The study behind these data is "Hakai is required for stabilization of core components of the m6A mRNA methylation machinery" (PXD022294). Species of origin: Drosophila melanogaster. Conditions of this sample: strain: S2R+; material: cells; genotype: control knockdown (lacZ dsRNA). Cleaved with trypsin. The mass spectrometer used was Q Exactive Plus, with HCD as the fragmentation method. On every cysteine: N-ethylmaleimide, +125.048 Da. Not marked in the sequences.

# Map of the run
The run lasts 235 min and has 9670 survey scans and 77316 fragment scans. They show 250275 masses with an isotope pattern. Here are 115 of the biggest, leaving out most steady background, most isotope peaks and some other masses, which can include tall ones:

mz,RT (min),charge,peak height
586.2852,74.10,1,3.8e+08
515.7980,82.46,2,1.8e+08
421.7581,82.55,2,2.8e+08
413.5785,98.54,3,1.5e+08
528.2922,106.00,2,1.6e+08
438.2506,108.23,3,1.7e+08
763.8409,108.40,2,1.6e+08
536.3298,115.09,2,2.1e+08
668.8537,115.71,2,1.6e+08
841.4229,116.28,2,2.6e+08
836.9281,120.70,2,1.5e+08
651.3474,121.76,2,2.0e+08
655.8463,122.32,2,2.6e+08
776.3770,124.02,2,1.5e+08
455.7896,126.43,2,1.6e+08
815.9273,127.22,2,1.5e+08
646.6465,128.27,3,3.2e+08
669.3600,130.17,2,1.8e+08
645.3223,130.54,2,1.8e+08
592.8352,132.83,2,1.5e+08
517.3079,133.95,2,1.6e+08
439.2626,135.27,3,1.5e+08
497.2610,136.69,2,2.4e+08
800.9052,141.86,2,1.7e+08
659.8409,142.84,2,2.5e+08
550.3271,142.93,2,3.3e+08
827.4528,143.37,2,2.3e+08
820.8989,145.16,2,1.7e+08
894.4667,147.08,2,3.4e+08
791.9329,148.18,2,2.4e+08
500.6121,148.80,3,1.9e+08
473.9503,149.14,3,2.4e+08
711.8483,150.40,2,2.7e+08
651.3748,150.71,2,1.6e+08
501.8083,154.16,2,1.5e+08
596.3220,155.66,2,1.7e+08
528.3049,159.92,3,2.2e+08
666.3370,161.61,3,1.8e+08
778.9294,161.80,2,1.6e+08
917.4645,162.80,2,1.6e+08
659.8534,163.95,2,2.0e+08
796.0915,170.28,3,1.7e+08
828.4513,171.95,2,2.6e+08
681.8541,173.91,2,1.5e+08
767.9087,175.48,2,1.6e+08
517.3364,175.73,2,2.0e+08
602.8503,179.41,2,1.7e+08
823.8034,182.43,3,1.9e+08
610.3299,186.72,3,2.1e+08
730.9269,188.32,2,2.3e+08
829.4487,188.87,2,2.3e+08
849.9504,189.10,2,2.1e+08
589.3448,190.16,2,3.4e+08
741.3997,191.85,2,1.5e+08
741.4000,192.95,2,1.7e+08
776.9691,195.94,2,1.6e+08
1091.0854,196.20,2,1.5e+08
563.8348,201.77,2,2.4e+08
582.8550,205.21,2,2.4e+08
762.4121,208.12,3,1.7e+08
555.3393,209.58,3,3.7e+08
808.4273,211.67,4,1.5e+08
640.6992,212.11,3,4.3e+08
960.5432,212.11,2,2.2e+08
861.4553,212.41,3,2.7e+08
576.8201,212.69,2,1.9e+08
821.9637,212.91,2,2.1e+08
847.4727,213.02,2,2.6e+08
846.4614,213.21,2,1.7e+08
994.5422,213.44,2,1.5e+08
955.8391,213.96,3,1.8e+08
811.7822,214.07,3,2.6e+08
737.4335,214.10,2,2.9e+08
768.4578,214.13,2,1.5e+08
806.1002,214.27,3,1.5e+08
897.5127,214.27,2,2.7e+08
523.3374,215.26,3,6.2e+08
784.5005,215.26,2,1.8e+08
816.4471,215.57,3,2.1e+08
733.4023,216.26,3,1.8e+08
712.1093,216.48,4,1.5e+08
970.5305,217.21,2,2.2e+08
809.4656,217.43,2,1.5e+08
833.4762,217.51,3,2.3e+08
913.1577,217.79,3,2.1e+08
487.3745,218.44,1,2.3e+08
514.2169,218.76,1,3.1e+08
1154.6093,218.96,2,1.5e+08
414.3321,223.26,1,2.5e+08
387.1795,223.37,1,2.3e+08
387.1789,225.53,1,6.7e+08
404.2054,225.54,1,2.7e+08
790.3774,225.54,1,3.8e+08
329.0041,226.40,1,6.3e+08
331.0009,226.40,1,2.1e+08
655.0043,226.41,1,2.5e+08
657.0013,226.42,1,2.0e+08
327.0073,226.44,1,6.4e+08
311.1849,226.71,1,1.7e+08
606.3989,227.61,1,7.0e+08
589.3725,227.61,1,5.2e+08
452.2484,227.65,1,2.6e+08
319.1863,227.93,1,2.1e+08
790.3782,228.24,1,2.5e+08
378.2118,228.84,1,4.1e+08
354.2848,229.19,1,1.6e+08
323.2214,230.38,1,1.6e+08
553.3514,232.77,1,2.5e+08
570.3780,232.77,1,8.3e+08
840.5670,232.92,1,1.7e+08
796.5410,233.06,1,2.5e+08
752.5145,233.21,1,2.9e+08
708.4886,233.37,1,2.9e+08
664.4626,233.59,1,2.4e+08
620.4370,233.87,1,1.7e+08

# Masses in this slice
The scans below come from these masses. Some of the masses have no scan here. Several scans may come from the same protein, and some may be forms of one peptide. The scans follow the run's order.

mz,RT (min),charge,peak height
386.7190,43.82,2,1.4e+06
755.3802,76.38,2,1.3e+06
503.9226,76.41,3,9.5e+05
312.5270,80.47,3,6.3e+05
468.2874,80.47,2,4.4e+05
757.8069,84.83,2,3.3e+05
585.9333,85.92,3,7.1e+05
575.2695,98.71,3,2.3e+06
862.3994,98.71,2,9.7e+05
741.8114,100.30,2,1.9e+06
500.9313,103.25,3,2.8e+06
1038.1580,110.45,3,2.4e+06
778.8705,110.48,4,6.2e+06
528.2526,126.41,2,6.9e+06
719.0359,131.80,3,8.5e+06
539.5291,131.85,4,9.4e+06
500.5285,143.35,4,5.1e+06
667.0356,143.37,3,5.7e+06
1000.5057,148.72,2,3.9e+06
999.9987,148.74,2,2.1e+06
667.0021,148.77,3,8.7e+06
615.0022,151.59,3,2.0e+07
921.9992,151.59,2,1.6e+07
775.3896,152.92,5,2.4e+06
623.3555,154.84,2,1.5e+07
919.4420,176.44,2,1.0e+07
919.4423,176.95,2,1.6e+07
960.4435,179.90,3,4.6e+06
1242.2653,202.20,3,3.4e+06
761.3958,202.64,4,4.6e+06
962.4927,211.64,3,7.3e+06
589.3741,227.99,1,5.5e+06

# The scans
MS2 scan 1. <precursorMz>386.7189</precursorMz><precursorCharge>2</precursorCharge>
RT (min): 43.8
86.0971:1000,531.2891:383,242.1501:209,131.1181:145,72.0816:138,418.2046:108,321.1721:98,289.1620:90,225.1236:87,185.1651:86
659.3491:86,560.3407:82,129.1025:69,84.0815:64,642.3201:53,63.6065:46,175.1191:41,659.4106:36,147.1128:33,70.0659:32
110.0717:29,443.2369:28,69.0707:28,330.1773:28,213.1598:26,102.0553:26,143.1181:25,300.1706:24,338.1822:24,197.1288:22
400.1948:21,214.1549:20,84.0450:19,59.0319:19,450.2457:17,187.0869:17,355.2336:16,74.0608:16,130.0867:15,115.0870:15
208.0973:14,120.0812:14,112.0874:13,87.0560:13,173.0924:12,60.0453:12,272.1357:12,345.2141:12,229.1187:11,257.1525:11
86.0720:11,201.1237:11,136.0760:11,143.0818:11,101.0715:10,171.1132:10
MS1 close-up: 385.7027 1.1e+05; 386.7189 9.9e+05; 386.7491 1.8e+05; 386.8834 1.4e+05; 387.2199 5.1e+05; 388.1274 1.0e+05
First choice: IQLEGGR
Match confidence: highly likely
From: Rhea, isoform B (rhea, Q9VSL8)
Annotation:
175.12: y1
289.16: y3
418.20: y4
531.29: y5
659.35: y6
330.18: y6^2+
242.15: b2
355.23: b3
272.14: y3-17
400.19: y4-18
642.32: y6-17
321.17: y6-18^2+
225.12: b2-17
214.15: a2
84.05: imm. E-18
86.10: imm. L/I
101.07: imm. Q
102.06: imm. E
112.09: imm. R-17

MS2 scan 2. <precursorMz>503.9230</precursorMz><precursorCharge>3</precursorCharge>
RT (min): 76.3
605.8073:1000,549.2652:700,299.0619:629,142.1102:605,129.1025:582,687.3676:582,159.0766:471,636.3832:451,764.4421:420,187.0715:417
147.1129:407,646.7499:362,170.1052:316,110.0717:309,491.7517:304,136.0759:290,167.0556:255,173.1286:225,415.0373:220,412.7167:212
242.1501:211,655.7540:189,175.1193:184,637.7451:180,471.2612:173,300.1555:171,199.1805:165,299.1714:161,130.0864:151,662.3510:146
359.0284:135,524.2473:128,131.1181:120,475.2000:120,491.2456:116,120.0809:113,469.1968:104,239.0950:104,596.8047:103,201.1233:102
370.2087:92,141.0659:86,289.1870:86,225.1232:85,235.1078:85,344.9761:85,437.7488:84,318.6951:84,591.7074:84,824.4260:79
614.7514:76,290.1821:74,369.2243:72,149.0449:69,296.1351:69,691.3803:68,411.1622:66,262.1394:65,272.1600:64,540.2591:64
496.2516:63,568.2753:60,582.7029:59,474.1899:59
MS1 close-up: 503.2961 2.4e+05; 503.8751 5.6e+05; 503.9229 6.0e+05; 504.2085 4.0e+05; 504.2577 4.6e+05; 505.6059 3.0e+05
First choice: DAILDGTHPVTQDK
Match confidence: almost certain
From: Rhea, isoform B (rhea, Q9VSL8)
Annotation:
147.11: y1
262.14: y2
491.25: y4
687.37: y6
824.43: y7
412.72: y7^2+
491.75: y9^2+
549.27: y10^2+
605.81: y11^2+
662.35: y12^2+
187.07: b2
300.16: b3
129.10: y1-18
130.09: y1-17
540.26: y10-18^2+
596.80: y11-18^2+
159.08: a2
272.16: a3
296.14: internal-GTH
411.16: internal-DGTH
110.07: imm. H
Probably mixed in: IQGAPGPPIR [z=2] - y1 175.12, b2 242.15, b3 299.17, b4 370.21, y6 636.38, y8 764.44

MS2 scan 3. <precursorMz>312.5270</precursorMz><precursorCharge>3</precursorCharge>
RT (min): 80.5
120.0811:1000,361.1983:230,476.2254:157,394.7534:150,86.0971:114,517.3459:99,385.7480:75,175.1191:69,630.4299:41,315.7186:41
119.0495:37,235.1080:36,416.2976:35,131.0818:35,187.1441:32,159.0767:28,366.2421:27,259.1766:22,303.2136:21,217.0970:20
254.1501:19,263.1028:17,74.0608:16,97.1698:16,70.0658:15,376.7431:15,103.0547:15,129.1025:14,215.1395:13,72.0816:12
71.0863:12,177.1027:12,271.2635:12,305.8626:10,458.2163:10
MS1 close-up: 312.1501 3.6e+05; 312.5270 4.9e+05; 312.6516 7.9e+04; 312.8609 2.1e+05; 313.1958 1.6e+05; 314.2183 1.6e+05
First choice: FGTLTLKR
Match confidence: almost certain
From: Rhea, isoform B (rhea, Q9VSL8)
Annotation:
175.12: y1
303.21: y2
416.30: y3
517.35: y4
259.18: y4^2+
630.43: y5
315.72: y5^2+
366.24: y6^2+
394.75: y7^2+
385.75: y7-18^2+
177.10: a2
131.08: internal-GT-28
159.08: internal-GT
187.14: internal-TL-28
215.14: internal-TL
74.06: imm. T
86.10: imm. L/I
120.08: imm. F

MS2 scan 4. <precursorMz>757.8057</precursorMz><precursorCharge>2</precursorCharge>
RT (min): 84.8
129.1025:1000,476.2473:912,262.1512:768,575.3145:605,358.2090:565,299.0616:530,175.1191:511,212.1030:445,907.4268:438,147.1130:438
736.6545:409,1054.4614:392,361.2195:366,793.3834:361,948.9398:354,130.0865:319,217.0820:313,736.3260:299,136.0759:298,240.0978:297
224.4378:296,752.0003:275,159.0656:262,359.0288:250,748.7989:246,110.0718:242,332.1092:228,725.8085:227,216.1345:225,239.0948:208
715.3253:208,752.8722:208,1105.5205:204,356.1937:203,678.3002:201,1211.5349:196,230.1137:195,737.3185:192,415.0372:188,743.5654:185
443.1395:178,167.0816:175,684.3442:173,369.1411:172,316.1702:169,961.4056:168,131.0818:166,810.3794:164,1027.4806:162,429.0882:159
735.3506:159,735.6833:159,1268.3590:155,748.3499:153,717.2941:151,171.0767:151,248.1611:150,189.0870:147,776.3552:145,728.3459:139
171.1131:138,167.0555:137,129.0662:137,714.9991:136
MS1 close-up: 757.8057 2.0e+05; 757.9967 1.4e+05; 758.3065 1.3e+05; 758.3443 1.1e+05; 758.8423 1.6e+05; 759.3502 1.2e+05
First choice: TDDEM[+15.9949]NW[+31.9898]VDVSR
Match confidence: highly likely
From: Rhea, isoform B (rhea, Q9VSL8)
Annotation:
175.12: y1
262.15: y2
361.22: y3
476.25: y4
575.31: y5
793.38: y6
907.43: y7
1054.46: y8
217.08: b2
332.11: b3
776.36: y6-17
443.14: b4-18
189.09: a2
725.81: p-64^2+
748.80: p-18^2+

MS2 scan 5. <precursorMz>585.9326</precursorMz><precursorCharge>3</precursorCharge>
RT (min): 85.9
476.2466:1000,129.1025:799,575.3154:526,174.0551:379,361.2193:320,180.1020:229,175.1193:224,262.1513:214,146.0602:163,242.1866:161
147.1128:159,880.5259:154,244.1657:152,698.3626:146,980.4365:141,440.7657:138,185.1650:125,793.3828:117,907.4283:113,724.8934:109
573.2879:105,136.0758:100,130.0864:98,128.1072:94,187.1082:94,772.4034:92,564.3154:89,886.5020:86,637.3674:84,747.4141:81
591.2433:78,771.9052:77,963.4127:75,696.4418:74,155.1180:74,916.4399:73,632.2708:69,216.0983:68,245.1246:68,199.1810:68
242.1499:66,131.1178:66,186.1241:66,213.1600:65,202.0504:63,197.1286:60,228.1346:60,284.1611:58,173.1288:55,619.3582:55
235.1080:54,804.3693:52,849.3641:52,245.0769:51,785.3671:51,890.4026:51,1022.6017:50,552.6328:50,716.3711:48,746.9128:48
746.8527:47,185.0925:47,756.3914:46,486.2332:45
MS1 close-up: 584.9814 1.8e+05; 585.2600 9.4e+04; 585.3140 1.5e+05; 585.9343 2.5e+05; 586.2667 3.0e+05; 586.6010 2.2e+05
Compared with scan 4, the neutral mass is about 241.18 Da heavier. Recurring here: scan 4's y1, y2, y3, y4, y5, y6 and y7. Shifted by that mass: that scan's b3 to 573.29 (b5 here).
First choice: LKTDDEM[+15.9949]NW[+31.9898]VDVSR
Match confidence: highly likely
From: Rhea, isoform B (rhea, Q9VSL8)
Annotation:
175.12: y1
262.15: y2
361.22: y3
476.25: y4
575.32: y5
793.38: y6
907.43: y7
242.19: b2
573.29: b5
849.36: b7
963.41: b8
591.24: b9^2+
245.12: y2-17
890.40: y7-17
785.37: b7-64

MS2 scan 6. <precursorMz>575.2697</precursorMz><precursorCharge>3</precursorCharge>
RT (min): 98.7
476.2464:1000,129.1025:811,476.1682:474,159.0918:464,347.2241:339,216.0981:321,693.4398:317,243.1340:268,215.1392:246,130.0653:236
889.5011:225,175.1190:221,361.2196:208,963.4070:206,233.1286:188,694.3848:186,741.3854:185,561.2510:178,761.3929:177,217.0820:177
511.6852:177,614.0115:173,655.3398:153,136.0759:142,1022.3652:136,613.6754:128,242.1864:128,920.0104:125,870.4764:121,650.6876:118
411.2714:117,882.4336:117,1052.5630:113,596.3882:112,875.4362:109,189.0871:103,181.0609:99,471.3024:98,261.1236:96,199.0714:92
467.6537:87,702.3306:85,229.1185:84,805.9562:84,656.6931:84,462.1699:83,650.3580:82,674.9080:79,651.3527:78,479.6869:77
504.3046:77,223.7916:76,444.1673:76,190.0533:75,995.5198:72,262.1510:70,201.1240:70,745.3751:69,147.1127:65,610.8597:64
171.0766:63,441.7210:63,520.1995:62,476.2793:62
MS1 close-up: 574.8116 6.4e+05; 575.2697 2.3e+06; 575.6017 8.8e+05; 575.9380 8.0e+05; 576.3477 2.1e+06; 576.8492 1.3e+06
Against scan 5, this peptide measures about 31.99 Da lighter. Shared peaks include scan 5's b2, b8, y1, y2, y3 and y4. Shifted by that mass: scan 5's y6 to 761.39, y7 to 875.44.
First choice: LKTDDEM[+15.9949]NWVDVSR
Match confidence: almost certain
From: Rhea, isoform B (rhea, Q9VSL8)
Annotation:
175.12: y1
262.15: y2
361.22: y3
476.25: y4
761.39: y6
875.44: y7
242.19: b2
702.33: b6
963.41: b8
159.09: imm. W

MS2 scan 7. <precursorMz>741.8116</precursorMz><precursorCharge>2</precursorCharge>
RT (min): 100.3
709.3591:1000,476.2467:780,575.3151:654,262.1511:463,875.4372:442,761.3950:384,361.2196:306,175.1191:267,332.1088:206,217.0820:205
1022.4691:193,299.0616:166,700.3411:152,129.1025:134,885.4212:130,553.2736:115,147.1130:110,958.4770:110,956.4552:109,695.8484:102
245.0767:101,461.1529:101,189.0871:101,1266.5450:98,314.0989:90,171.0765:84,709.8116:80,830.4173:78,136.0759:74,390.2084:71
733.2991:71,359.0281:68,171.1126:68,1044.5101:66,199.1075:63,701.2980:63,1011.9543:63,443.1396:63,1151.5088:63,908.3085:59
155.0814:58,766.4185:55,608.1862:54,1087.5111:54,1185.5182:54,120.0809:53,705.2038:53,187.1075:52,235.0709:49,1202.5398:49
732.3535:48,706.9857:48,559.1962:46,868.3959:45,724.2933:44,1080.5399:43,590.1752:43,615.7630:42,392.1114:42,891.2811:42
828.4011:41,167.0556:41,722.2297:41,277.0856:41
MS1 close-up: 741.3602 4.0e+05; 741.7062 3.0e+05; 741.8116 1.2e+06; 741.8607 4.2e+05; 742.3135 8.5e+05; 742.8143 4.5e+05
Against scan 4, the neutral mass is about 31.99 Da lighter. The peaks in common include that scan's b2, b3, y1, y2, y3, y4 and y5. Shifted by that mass: scan 4's y6 to 761.40, y7 to 875.44, y8 to 1022.47.
First choice: TDDEM[+15.9949]NWVDVSR
Match confidence: almost certain
From: Rhea, isoform B (rhea, Q9VSL8)
Annotation:
175.12: y1
262.15: y2
361.22: y3
476.25: y4
575.32: y5
761.40: y6
875.44: y7
1022.47: y8
1151.51: y9
1266.55: y10
217.08: b2
332.11: b3
461.15: b4
608.19: b5
722.23: b6
908.31: b7
958.48: y8-64
1087.51: y9-64
1202.54: y10-64
314.10: b3-18
443.14: b4-18
590.18: b5-18
705.20: b6-17
891.28: b7-17
189.09: a2
709.81: p-64^2+
733.30: p-17^2+
187.11: internal-VS
245.08: internal-DE
277.09: internal-EM[+15.9949]
392.11: internal-DEM[+15.9949]

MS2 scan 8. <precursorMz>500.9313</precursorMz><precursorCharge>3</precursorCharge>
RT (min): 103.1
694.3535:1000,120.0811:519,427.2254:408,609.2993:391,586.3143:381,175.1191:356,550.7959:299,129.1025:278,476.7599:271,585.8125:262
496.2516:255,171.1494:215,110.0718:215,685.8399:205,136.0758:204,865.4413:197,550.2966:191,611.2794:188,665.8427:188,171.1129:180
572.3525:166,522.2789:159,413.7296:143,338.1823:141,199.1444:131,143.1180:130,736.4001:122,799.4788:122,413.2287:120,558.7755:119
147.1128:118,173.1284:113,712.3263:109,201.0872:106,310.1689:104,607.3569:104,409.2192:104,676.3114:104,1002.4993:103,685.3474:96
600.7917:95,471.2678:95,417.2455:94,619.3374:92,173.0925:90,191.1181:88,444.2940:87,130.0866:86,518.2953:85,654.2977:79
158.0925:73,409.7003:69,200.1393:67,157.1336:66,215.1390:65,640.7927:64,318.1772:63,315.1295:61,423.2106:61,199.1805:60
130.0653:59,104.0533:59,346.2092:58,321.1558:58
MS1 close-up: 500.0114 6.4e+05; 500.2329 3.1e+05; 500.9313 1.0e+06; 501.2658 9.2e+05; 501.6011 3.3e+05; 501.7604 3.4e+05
First choice: IGITNHEEYGLVR
Match confidence: almost certain
From: Rhea, isoform B (rhea, Q9VSL8)
Annotation:
175.12: y1
444.29: y4
607.36: y5
736.40: y6
865.44: y7
1002.50: y8
558.78: y9^2+
609.30: y10^2+
665.84: y11^2+
694.35: y12^2+
171.11: b2
158.09: y1-17
600.79: y10-17^2+
685.35: y12-18^2+
685.84: y12-17^2+
143.12: a2
110.07: imm. H
136.08: imm. Y
Probably mixed in: RHEVPPHVFAITDSAYR [z=4] - y2 338.18, y3 409.22, b3 423.21, y4 496.25, b4 522.28, y5 611.28, y6 712.33

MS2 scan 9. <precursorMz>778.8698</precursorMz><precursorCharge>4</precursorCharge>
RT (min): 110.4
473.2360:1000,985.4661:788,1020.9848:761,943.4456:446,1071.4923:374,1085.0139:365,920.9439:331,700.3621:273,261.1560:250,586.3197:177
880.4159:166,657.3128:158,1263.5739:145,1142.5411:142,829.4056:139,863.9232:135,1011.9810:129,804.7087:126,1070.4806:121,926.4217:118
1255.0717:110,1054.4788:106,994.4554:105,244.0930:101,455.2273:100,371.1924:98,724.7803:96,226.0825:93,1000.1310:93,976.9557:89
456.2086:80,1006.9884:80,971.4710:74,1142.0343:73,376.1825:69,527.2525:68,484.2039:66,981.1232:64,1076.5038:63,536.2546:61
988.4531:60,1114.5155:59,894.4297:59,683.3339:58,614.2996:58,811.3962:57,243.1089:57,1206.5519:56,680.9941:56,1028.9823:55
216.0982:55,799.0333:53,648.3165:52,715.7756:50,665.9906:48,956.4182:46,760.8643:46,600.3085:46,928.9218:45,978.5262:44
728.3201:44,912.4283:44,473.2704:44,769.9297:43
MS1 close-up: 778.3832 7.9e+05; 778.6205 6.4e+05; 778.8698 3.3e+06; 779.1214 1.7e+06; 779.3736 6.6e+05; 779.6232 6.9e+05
First choice: IGITNHEEYGLVREDNEAQNENLPDNK via the M+1 peak
Match confidence: almost certain
From: Rhea, isoform B (rhea, Q9VSL8)
Annotation:
261.16: y2
376.18: y3
473.24: y4
586.32: y5
700.36: y6
829.41: y7
943.45: y8
536.25: y9^2+
1142.54: y10
981.12: y25^3+
1000.13: y26^3+
894.43: b8
1114.52: b10
614.30: b11^2+
863.92: b15^2+
920.94: b16^2+
985.47: b17^2+
657.31: b17^3+
1020.98: b18^2+
680.99: b18^3+
1085.01: b19^2+
1142.03: b20^2+
1206.55: b21^2+
804.71: b21^3+
1263.57: b22^2+
880.42: b23^3+
455.23: y4-18
456.21: y4-17
683.33: y6-17
811.40: y7-18
926.42: y8-17
1054.48: y9-17
527.25: y9-18^2+
912.43: b16-17^2+
976.96: b17-17^2+
1011.98: b18-18^2+
1076.50: b19-17^2+
1255.07: b22-17^2+
216.10: internal-TN
226.08: internal-NE-18
243.11: internal-QN
244.09: internal-NE

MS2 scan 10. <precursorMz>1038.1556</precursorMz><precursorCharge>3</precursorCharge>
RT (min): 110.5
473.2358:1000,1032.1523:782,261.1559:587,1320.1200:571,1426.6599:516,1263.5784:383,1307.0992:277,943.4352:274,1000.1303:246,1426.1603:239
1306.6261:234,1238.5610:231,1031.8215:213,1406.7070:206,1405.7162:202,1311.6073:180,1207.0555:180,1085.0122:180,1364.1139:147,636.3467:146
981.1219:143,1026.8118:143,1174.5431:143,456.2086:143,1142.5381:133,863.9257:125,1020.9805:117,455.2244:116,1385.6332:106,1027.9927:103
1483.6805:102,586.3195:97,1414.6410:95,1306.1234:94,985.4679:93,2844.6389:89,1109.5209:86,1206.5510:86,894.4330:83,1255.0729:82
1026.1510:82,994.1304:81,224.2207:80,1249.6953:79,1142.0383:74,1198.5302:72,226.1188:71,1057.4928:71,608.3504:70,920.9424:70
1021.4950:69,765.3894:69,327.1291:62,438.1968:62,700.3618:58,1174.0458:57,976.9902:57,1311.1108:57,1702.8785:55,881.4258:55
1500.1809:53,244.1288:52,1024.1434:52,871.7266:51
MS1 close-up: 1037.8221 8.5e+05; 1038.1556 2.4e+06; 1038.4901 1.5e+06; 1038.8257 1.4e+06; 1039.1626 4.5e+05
First choice: IGITNHEEYGLVREDNEAQNENLPDNK via the M+1 peak
Match confidence: almost certain
From: Rhea, isoform B (rhea, Q9VSL8)
Annotation:
261.16: y2
473.24: y4
586.32: y5
700.36: y6
1142.54: y10
1385.63: y12
1027.99: y18^2+
1109.52: y19^2+
1174.05: y20^2+
1238.56: y21^2+
1307.10: y22^2+
1364.11: y23^2+
1414.64: y24^2+
943.44: y24^3+
981.12: y25^3+
1000.13: y26^3+
636.35: b6
765.39: b7
894.43: b8
1057.49: b9
863.93: b15^2+
920.94: b16^2+
985.47: b17^2+
1020.98: b18^2+
1085.01: b19^2+
1142.04: b20^2+
1206.55: b21^2+
1263.58: b22^2+
1320.12: b23^2+
1426.16: b25^2+
244.13: y2-17
455.22: y4-18
456.21: y4-17
1255.07: b22-17^2+
1311.11: b23-18^2+
1311.61: b23-17^2+
608.35: a6
1031.82: p-18^3+
1032.15: p-17^3+
327.13: internal-PDN
1174.54: y20^2+ M+1
1207.06: b21^2+ M+1
1426.66: b25^2+ M+1

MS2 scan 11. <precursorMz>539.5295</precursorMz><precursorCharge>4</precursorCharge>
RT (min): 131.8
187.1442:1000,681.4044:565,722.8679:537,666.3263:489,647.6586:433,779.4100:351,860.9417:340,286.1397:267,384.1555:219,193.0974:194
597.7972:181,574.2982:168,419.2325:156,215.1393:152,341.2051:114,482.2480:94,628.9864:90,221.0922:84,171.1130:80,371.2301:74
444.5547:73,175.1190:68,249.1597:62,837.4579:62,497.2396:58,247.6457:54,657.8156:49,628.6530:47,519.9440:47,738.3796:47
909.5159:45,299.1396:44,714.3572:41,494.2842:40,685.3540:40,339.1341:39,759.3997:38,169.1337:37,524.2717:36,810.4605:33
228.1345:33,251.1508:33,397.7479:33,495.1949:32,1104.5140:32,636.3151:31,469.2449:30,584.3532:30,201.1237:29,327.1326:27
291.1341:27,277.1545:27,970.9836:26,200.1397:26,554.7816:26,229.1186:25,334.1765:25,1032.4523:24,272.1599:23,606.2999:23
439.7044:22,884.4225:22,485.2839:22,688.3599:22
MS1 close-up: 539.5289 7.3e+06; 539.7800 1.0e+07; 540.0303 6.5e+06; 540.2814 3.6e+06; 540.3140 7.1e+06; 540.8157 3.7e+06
First choice: TLGYYILHNQDTLEYRR
Match confidence: almost certain
From: Rhea, isoform B (rhea, Q9VSL8)
Annotation:
175.12: y1
494.28: y3
247.65: y3^2+
837.46: y6
419.23: y6^2+
597.80: y9^2+
666.33: y10^2+
444.55: y10^3+
722.87: y11^2+
482.25: y11^3+
779.41: y12^2+
519.94: y12^3+
860.94: y13^2+
574.30: y13^3+
628.65: y14^3+
970.98: y15^2+
647.66: y15^3+
685.35: y16^3+
215.14: b2
272.16: b3
606.30: y4-17
657.82: y10-17^2+
714.36: y11-17^2+
187.14: a2
193.10: internal-GY-28
221.09: internal-GY
249.16: internal-YI-28
251.15: internal-LH
277.15: internal-YI
299.14: internal-YY-28
327.13: internal-YY
334.18: internal-LGY
384.16: internal-GYY
495.19: internal-HNQD
497.24: internal-LGYY
628.99: y14^3+ M+1
Probably mixed in: GLDLPVVNPR [z=2] - b2 171.11, b3 286.14, y4 485.28, y5 584.35, y6 681.40, y8 909.52

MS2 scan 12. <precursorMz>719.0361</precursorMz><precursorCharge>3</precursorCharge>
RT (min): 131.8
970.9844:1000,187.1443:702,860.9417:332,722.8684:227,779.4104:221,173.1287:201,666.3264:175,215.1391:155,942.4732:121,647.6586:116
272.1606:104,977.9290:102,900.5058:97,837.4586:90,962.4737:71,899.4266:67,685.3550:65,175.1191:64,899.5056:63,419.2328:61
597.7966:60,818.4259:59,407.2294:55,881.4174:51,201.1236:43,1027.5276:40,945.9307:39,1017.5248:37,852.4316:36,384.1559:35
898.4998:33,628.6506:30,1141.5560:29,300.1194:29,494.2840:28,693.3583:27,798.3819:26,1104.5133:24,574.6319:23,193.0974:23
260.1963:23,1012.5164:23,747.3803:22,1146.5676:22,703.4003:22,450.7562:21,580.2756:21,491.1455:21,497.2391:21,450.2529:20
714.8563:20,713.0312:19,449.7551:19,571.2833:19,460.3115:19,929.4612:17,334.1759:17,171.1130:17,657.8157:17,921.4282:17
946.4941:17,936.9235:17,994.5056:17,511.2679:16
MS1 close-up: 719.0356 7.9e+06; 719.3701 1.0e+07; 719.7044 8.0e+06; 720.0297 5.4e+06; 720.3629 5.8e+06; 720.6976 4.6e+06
Same neutral mass as scan 11, in a different charge state and at about the same time. The peaks in common include that scan's y10^2+, y11^2+, y12^2+, y13^2+, y14^3+, y15^2+, y15^3+ and y16^3+.
First choice: TLGYYILHNQDTLEYRR
Match confidence: almost certain
From: Rhea, isoform B (rhea, Q9VSL8)
Annotation:
175.12: y1
494.28: y3
837.46: y6
419.23: y6^2+
597.80: y9^2+
666.33: y10^2+
722.87: y11^2+
779.41: y12^2+
860.94: y13^2+
942.47: y14^2+
628.65: y14^3+
970.98: y15^2+
647.66: y15^3+
1027.53: y16^2+
685.36: y16^3+
215.14: b2
272.16: b3
657.82: y10-17^2+
852.43: y13-17^2+
962.47: y15-17^2+
580.28: b5-18
693.36: b6-18
187.14: a2
713.03: p-18^3+
171.11: internal-LG
334.18: internal-LGY
384.16: internal-GYY
497.24: internal-LGYY
Probably mixed in: M[+15.9949]IHITGETIEAQDDQSLLK [z=3] - y2 260.20, y4 460.31, b4 511.27, y6 703.40, b7 798.38, y7 818.43, b8 899.43, b9 1012.52, y9 1017.52, b10 1141.56, y10 1146.57

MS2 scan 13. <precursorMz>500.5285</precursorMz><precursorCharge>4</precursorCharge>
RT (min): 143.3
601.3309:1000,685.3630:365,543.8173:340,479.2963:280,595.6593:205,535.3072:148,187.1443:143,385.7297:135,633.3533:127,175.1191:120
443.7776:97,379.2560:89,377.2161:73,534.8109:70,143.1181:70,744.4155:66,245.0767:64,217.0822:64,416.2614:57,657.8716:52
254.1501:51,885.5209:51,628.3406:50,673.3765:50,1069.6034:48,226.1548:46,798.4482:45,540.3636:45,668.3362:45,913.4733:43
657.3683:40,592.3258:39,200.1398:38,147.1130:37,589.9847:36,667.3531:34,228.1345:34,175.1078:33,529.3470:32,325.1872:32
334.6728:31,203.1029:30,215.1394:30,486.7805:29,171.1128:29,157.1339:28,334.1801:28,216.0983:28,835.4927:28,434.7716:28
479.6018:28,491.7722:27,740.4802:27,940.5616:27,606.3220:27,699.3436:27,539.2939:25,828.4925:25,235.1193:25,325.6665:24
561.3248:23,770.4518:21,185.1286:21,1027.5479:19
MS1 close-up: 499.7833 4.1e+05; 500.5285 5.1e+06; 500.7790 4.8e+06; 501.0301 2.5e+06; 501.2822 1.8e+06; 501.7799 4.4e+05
First choice: TLREQGIDEAETVLLRR
Match confidence: almost certain
From: Rhea, isoform B (rhea, Q9VSL8)
Annotation:
175.12: y1
379.26: y6^2+
443.78: y7^2+
479.30: y8^2+
543.82: y9^2+
601.33: y10^2+
657.87: y11^2+
595.66: y15^3+
633.35: y16^3+
215.14: b2
628.34: b5
685.36: b6
798.45: b7
913.47: b8
540.36: y4-17
740.48: y6-17
434.77: y7-18^2+
940.56: y8-17
1069.60: y9-17
534.81: y9-18^2+
535.31: y9-17^2+
592.33: y10-18^2+
667.35: b6-18
668.34: b6-17
334.18: b6-18^2+
334.67: b6-17^2+
187.14: a2
657.37: a6
770.45: a7
143.12: internal-GI-28
171.11: internal-GI
217.08: internal-DE-28
245.08: internal-DE

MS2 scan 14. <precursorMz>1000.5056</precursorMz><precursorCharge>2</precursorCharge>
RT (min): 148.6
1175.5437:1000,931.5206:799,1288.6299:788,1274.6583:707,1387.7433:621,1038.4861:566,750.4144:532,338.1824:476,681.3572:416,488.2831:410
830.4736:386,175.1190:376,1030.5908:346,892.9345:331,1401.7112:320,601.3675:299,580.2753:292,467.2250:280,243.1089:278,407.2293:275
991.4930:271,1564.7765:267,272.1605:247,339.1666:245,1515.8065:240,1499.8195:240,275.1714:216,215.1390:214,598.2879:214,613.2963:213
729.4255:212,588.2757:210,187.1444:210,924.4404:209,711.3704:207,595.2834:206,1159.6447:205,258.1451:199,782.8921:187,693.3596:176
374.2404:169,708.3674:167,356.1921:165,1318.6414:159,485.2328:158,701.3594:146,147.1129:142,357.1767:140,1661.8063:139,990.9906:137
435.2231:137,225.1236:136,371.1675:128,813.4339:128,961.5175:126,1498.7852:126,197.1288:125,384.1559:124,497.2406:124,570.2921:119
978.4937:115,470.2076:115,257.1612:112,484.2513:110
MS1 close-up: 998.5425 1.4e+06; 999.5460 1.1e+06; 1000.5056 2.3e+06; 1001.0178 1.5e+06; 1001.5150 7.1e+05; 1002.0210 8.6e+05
First choice: TLGYYILHNQDTLEYR via the M+1 peak
Match confidence: almost certain
From: Rhea, isoform B (rhea, Q9VSL8)
Annotation:
175.12: y1
338.18: y2
467.23: y3
681.36: y5
924.44: y7
1038.49: y8
1175.54: y9
588.28: y9^2+
1288.63: y10
1401.71: y11
701.36: y11^2+
1564.78: y12
782.89: y12^2+
892.93: y14^2+
215.14: b2
272.16: b3
435.22: b4
598.29: b5
711.37: b6
961.52: b8
1318.64: b11
1661.81: b14
197.13: b2-18
580.28: b5-18
693.36: b6-18
187.14: a2
407.23: a4
570.29: a5
990.99: p-18^2+
991.49: p-17^2+
243.11: internal-NQ
384.16: internal-GYY
497.24: internal-LGYY

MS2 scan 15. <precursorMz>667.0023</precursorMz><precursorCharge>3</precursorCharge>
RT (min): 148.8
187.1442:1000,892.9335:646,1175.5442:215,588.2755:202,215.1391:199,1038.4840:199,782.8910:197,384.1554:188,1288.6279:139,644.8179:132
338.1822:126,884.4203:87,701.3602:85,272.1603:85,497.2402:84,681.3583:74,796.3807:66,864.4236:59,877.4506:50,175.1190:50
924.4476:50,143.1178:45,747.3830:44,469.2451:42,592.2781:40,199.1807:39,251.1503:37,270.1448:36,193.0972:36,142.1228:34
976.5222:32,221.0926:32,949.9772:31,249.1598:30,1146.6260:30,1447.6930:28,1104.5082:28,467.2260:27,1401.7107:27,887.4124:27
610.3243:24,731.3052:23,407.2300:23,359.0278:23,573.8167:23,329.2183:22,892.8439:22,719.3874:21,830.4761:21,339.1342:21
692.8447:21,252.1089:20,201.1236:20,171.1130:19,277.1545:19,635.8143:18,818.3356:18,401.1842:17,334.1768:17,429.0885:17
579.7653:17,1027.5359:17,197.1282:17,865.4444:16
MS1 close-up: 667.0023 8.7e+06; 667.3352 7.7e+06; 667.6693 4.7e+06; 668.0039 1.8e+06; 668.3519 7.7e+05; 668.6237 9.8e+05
Against scan 12, this peptide measures about 156.10 Da lighter. Shared peaks include that scan's b2, b3 and y1. Moved by the same mass, divided by the ion's charge: scan 12's y3 to 338.18 (y2 here), y6 to 681.36 (y5 here), y10^2+ to 588.28 (y9^2+ here), y11^2+ to 644.82 (y10^2+ here), y12^2+ to 701.36 (y11^2+ here).
First choice: TLGYYILHNQDTLEYR
Match confidence: almost certain
From: Rhea, isoform B (rhea, Q9VSL8)
Annotation:
175.12: y1
338.18: y2
467.23: y3
681.36: y5
796.38: y6
924.45: y7
1038.48: y8
1175.54: y9
588.28: y9^2+
1288.63: y10
644.82: y10^2+
1401.71: y11
701.36: y11^2+
782.89: y12^2+
864.42: y13^2+
892.93: y14^2+
215.14: b2
272.16: b3
579.77: y9-17^2+
635.81: y10-18^2+
692.84: y11-17^2+
884.42: y14-17^2+
197.13: b2-18
187.14: a2
143.12: internal-LG-28
171.11: internal-LG
193.10: internal-GY-28
221.09: internal-GY
249.16: internal-YI-28
251.15: internal-LH
252.11: internal-HN
277.15: internal-YI
334.18: internal-LGY
384.16: internal-GYY
497.24: internal-LGYY

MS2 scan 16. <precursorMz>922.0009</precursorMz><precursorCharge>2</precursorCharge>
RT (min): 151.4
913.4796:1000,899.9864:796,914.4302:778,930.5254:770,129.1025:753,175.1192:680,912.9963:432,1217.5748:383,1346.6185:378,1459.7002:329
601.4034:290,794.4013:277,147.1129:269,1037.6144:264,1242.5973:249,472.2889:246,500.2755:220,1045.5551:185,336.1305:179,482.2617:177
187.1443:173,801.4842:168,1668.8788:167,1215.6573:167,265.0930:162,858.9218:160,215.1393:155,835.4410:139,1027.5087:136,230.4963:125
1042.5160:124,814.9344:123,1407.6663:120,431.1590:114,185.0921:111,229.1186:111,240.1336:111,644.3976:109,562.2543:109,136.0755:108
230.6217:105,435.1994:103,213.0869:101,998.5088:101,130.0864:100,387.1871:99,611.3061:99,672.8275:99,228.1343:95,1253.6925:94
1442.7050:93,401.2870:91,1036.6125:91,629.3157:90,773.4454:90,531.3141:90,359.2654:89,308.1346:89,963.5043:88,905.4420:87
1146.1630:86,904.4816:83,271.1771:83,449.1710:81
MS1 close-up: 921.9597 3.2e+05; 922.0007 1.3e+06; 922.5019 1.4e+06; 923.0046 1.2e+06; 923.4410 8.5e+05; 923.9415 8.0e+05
Against scan 13, this peptide measures about 156.10 Da lighter. Recurring here: that scan's b2, b8 and y1.
First choice: TLREQGIDEAETVLLR
Match confidence: almost certain
From: Rhea, isoform B (rhea, Q9VSL8)
Annotation:
175.12: y1
401.29: y3
601.40: y5
801.48: y7
930.53: y8
1045.56: y9
1215.66: y11
814.93: y14^2+
215.14: b2
913.48: b8
1042.52: b9
1242.60: b11
1442.71: b13
1668.88: b15
271.18: y2-17
187.14: a2
913.00: p-18^2+

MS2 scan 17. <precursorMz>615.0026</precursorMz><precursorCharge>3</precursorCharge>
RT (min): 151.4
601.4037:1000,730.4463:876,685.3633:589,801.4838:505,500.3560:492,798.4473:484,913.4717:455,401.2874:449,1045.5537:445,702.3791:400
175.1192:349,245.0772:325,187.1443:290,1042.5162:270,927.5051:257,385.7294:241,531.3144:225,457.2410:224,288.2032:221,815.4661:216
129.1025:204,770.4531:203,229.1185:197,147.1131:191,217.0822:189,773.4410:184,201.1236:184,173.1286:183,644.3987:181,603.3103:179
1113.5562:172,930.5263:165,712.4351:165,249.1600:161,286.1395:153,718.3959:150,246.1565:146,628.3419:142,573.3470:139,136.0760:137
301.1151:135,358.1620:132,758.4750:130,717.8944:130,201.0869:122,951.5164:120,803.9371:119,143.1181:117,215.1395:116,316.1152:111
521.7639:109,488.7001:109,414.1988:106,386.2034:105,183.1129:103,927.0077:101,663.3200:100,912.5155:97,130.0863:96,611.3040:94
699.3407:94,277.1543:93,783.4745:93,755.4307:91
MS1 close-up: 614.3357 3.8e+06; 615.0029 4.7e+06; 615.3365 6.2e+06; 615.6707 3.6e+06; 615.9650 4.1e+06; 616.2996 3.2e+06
Same neutral mass as scan 16, at another charge and at about the same time. The peaks in common include scan 16's b8, b9, y1, y3, y5, y7, y8 and y9.
First choice: TLREQGIDEAETVLLR
Match confidence: almost certain
From: Rhea, isoform B (rhea, Q9VSL8)
Annotation:
175.12: y1
288.20: y2
401.29: y3
500.36: y4
601.40: y5
730.45: y6
801.48: y7
930.53: y8
1045.55: y9
215.14: b2
628.34: b5
685.36: b6
798.45: b7
913.47: b8
457.24: b8^2+
1042.52: b9
521.76: b9^2+
1113.56: b10
712.44: y6-18
783.47: y7-18
912.52: y8-18
663.32: b12-18^2+
187.14: a2
770.45: a7
173.13: internal-TV-28
183.11: internal-TV-18
201.09: internal-EA
201.12: internal-TV
217.08: internal-DE-28
229.12: internal-ID
245.08: internal-DE
286.14: internal-GID
316.12: internal-DEA
358.16: internal-IDE
414.20: internal-QGID

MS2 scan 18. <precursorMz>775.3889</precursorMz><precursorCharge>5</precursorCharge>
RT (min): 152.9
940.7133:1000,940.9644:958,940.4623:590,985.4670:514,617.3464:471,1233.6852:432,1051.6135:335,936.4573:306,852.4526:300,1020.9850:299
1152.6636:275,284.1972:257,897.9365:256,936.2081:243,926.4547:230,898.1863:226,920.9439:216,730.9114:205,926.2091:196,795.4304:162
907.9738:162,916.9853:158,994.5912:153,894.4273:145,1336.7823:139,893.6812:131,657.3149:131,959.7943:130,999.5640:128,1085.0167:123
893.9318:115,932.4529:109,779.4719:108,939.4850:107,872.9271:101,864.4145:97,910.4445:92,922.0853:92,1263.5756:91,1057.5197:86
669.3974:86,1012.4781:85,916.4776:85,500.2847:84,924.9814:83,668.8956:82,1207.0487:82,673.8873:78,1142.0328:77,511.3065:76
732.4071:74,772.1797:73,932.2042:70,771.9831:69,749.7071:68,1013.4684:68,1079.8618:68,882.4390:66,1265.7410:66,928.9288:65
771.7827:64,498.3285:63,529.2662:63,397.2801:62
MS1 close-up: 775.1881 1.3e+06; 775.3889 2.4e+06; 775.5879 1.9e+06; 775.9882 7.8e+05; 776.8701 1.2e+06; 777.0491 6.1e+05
First choice: IGITNHEEYGLVREDNEAQNENLPDNKFGTLTLK via the M+1 peak
Match confidence: highly likely
From: Rhea, isoform B (rhea, Q9VSL8)
Annotation:
779.47: y7
511.31: y9^2+
1233.69: y11
617.35: y11^2+
673.89: y12^2+
730.91: y13^2+
795.43: y14^2+
852.45: y15^2+
916.48: y16^2+
882.44: y23^3+
284.20: b3
894.43: b8
920.94: b16^2+
985.47: b17^2+
657.31: b17^3+
1020.99: b18^2+
1085.02: b19^2+
1142.03: b20^2+
1263.58: b22^2+
907.97: y16-17^2+
1012.48: b18-17^2+
771.78: p-17^5+
771.98: p-17^5+ M+1
772.18: p-17^5+ M+2
916.99: y16^2+ M+1

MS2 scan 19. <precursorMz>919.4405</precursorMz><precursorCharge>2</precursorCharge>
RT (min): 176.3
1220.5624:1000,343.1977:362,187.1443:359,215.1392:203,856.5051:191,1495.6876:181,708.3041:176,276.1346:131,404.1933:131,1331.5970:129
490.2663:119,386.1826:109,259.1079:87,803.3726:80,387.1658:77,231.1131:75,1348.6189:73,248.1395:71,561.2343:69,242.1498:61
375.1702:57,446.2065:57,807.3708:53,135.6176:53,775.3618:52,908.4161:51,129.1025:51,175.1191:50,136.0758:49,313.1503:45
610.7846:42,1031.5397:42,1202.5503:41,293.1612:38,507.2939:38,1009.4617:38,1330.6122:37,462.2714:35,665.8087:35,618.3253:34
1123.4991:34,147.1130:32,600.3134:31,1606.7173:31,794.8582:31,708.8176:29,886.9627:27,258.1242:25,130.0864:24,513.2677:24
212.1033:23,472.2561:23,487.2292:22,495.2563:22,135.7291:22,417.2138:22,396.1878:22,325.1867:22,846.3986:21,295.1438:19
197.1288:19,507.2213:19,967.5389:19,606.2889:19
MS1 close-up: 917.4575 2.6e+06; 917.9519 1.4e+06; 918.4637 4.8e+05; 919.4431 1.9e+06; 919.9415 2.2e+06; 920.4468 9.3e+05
First choice: TIQFQPNTTVFDACK
Match confidence: almost certain
From: Rhea, isoform B (rhea, Q9VSL8)
Annotation:
147.11: y1
375.17: y2
446.21: y3
561.23: y4
708.30: y5
807.37: y6
908.42: y7
1009.46: y8
1123.50: y9
1220.56: y10
610.78: y10^2+
1348.62: y11
1495.69: y12
215.14: b2
343.20: b3
490.27: b4
618.33: b5
129.10: y1-18
130.09: y1-17
1202.55: y10-18
1330.61: y11-18
1331.60: y11-17
665.81: y11-18^2+
1606.72: y13-17
803.37: y13-18^2+
197.13: b2-18
325.19: b3-18
472.26: b4-18
600.31: b5-18
187.14: a2
462.27: a4
212.10: internal-PN
242.15: internal-IQ
248.14: internal-QF-28
276.13: internal-QF
313.15: internal-PNT
404.19: internal-QFQ
487.23: internal-FQPN
513.27: internal-PNTTV

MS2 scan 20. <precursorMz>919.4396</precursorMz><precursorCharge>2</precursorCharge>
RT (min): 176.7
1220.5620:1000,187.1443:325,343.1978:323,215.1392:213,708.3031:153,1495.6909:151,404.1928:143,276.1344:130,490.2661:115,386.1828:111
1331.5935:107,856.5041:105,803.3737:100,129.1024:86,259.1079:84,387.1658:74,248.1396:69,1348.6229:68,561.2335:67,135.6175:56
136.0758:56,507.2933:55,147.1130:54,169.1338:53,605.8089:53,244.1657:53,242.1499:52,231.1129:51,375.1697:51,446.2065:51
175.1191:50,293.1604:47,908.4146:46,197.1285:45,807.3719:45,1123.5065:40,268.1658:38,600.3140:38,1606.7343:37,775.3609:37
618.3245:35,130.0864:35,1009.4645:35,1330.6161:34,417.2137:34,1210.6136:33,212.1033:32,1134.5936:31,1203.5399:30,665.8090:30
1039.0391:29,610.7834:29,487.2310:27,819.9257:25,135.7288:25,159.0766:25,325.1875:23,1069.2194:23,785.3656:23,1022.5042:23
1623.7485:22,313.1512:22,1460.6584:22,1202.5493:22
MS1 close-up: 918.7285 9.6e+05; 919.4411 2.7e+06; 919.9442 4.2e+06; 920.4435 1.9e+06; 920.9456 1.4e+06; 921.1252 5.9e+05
The same precursor as scan 19 and at about the same time. Recurring here: that scan's y6, y7, y8, y9, y10, y10^2+, y11 and y12.
First choice: TIQFQPNTTVFDACK
Match confidence: almost certain
From: Rhea, isoform B (rhea, Q9VSL8)
Annotation:
147.11: y1
375.17: y2
446.21: y3
561.23: y4
708.30: y5
807.37: y6
908.41: y7
1009.46: y8
1123.51: y9
1220.56: y10
610.78: y10^2+
1348.62: y11
1495.69: y12
1623.75: y13
215.14: b2
343.20: b3
490.27: b4
618.32: b5
129.10: y1-18
130.09: y1-17
1202.55: y10-18
1203.54: y10-17
1330.62: y11-18
1331.59: y11-17
665.81: y11-18^2+
1606.73: y13-17
803.37: y13-18^2+
197.13: b2-18
325.19: b3-18
600.31: b5-18
187.14: a2
212.10: internal-PN
242.15: internal-IQ
248.14: internal-QF-28
276.13: internal-QF
313.15: internal-PNT
404.19: internal-QFQ
487.23: internal-FQPN

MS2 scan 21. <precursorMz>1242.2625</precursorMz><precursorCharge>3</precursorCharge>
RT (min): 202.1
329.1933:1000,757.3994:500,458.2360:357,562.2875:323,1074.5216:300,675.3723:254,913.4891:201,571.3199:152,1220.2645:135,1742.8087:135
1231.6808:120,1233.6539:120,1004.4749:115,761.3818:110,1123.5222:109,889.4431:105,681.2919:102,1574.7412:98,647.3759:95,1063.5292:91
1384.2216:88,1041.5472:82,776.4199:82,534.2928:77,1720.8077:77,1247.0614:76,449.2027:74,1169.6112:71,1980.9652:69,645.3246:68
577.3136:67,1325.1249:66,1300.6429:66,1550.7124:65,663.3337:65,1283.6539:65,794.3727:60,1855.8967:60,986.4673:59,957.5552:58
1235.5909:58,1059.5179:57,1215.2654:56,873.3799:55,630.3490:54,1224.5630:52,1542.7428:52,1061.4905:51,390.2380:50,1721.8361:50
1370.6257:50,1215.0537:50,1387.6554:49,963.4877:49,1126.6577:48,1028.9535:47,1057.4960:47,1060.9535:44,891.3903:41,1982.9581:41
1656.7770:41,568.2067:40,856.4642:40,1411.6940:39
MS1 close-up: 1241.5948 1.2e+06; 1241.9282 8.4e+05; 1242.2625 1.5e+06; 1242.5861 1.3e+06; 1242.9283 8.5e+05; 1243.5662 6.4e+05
First choice: DKFAEAVQGQPSEYGLFISDEQNQQGVWLEPGR via the M+2 peak
Match confidence: almost certain
From: Rhea, isoform B (rhea, Q9VSL8)
Annotation:
329.19: y3
458.24: y4
571.32: y5
757.40: y6
856.46: y7
913.49: y8
1041.55: y9
1169.61: y10
1283.65: y11
1411.69: y12
1742.81: y15
1855.90: y16
1325.12: y23^2+
761.38: b7
889.44: b8
1074.52: b10
1387.66: b13
1550.71: b14
1720.81: b16
1980.97: b18
1057.50: b10-17
1370.63: b13-17
1235.59: p-18^3+

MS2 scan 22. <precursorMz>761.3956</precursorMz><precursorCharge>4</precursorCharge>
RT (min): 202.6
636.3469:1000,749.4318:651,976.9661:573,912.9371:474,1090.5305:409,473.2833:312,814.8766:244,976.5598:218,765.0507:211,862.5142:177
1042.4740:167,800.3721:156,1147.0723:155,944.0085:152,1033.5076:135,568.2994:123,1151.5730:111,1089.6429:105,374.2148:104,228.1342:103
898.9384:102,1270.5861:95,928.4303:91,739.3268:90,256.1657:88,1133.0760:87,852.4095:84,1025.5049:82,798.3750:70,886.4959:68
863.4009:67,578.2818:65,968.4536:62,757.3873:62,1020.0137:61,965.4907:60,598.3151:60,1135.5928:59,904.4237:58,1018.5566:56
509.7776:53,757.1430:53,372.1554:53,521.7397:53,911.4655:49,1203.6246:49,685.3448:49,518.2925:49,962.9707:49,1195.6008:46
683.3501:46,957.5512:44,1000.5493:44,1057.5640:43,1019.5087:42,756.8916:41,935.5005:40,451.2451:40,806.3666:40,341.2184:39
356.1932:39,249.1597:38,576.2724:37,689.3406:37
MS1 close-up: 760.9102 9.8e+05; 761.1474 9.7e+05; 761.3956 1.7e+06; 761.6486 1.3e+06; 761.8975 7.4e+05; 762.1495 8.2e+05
First choice: RFFFSDQNIDSRDPVQLNLLYVQAR via the M+1 peak
Match confidence: almost certain
From: Rhea, isoform B (rhea, Q9VSL8)
Annotation:
374.21: y3
473.28: y4
636.35: y5
749.43: y6
862.51: y7
976.56: y8
1089.64: y9
886.50: y15^2+
944.01: y16^2+
1000.55: y17^2+
1057.56: y18^2+
451.25: b3
598.32: b4
685.34: b5
800.37: b6
928.43: b7
1042.47: b8
521.74: b8^2+
578.28: b9^2+
1270.59: b10
814.88: b13^2+
863.40: b14^2+
912.94: b15^2+
976.97: b16^2+
1033.51: b17^2+
689.34: b17^3+
1090.53: b18^2+
1147.07: b19^2+
765.05: b19^3+
1203.62: b20^2+
935.50: y16-17^2+
806.37: b13-17^2+
904.42: b15-17^2+
968.45: b16-17^2+
756.89: p-17^4+
228.13: internal-NI
341.22: internal-VQL
356.19: internal-QNI
757.14: p-17^4+ M+1
757.39: p-17^4+ M+2

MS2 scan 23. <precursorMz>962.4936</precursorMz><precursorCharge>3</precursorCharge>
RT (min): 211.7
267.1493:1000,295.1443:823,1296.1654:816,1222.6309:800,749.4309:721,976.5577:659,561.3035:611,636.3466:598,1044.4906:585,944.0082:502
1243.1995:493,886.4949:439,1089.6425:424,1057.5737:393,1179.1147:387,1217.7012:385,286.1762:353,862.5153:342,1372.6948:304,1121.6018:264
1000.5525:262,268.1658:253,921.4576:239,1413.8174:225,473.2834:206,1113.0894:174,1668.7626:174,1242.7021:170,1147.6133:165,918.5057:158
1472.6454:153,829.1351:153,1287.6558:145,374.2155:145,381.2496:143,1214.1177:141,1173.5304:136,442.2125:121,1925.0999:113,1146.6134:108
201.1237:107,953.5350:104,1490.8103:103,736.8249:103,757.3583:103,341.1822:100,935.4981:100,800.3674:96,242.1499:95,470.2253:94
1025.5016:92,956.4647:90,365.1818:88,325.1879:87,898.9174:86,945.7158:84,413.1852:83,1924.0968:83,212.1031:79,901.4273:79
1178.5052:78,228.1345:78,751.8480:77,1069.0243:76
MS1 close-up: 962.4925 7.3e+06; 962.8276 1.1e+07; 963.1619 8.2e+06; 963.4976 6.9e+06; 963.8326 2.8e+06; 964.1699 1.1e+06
First choice: FFFSDQNIDSRDPVQLNLLYVQAR
Match confidence: almost certain
From: Rhea, isoform B (rhea, Q9VSL8)
Annotation:
374.22: y3
473.28: y4
636.35: y5
749.43: y6
862.52: y7
976.56: y8
1089.64: y9
1217.70: y10
1413.82: y12
886.49: y15^2+
944.01: y16^2+
1000.55: y17^2+
1057.57: y18^2+
1121.60: y19^2+
1179.11: y20^2+
1222.63: y21^2+
1296.17: y22^2+
295.14: b2
442.21: b3
1472.65: b12
736.82: b12^2+
1668.76: b14
898.92: b15^2+
1069.02: b18^2+
935.50: y16-17^2+
1113.09: y19-17^2+
1214.12: y21-17^2+
1287.66: y22-17^2+
267.15: a2
228.13: internal-NI
242.15: internal-QL
325.19: internal-PVQ

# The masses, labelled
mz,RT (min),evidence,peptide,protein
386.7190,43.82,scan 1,IQLEGGR,rhea
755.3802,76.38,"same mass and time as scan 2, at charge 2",DAILDGTHPVTQDK,rhea
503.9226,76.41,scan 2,DAILDGTHPVTQDK,rhea
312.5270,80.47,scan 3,FGTLTLKR,rhea
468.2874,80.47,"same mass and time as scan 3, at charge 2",FGTLTLKR,rhea
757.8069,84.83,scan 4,TDDEM[+15.9949]NW[+31.9898]VDVSR,rhea
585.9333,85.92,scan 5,LKTDDEM[+15.9949]NW[+31.9898]VDVSR,rhea
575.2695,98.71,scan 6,LKTDDEM[+15.9949]NWVDVSR,rhea
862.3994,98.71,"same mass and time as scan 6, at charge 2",LKTDDEM[+15.9949]NWVDVSR,rhea
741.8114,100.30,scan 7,TDDEM[+15.9949]NWVDVSR,rhea
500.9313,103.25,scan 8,IGITNHEEYGLVR,rhea
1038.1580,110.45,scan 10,IGITNHEEYGLVREDNEAQNENLPDNK via the M+1 peak,rhea
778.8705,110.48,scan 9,IGITNHEEYGLVREDNEAQNENLPDNK via the M+1 peak,rhea
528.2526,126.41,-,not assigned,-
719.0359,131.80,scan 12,TLGYYILHNQDTLEYRR,rhea
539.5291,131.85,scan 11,TLGYYILHNQDTLEYRR,rhea
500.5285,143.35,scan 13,TLREQGIDEAETVLLRR,rhea
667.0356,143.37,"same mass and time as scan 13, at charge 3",TLREQGIDEAETVLLRR,rhea
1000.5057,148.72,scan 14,TLGYYILHNQDTLEYR via the M+1 peak,rhea
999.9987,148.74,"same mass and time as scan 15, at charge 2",TLGYYILHNQDTLEYR,rhea
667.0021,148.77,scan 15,TLGYYILHNQDTLEYR,rhea
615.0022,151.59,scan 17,TLREQGIDEAETVLLR,rhea
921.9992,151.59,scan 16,TLREQGIDEAETVLLR,rhea
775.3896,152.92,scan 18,IGITNHEEYGLVREDNEAQNENLPDNKFGTLTLK via the M+1 peak,rhea
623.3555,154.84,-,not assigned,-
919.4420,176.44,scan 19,TIQFQPNTTVFDACK,rhea
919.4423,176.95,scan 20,TIQFQPNTTVFDACK,rhea
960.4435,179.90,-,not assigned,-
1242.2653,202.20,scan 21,DKFAEAVQGQPSEYGLFISDEQNQQGVWLEPGR via the M+2 peak,rhea
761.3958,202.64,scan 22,RFFFSDQNIDSRDPVQLNLLYVQAR via the M+1 peak,rhea
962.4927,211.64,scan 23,FFFSDQNIDSRDPVQLNLLYVQAR,rhea
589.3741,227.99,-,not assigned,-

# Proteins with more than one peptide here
- Scans 1, 2, 3, 4, 5, 6, 7, 8, 9, 10, 11, 12, 13, 14, 15, 16, 17, 18, 19, 20, 21, 22 and 23: 16 peptides of Rhea, isoform B (rhea, Q9VSL8). These scans cover residues 8-14, 18-32, 36-85, 121-155 and 173-242 of its 2836 residues.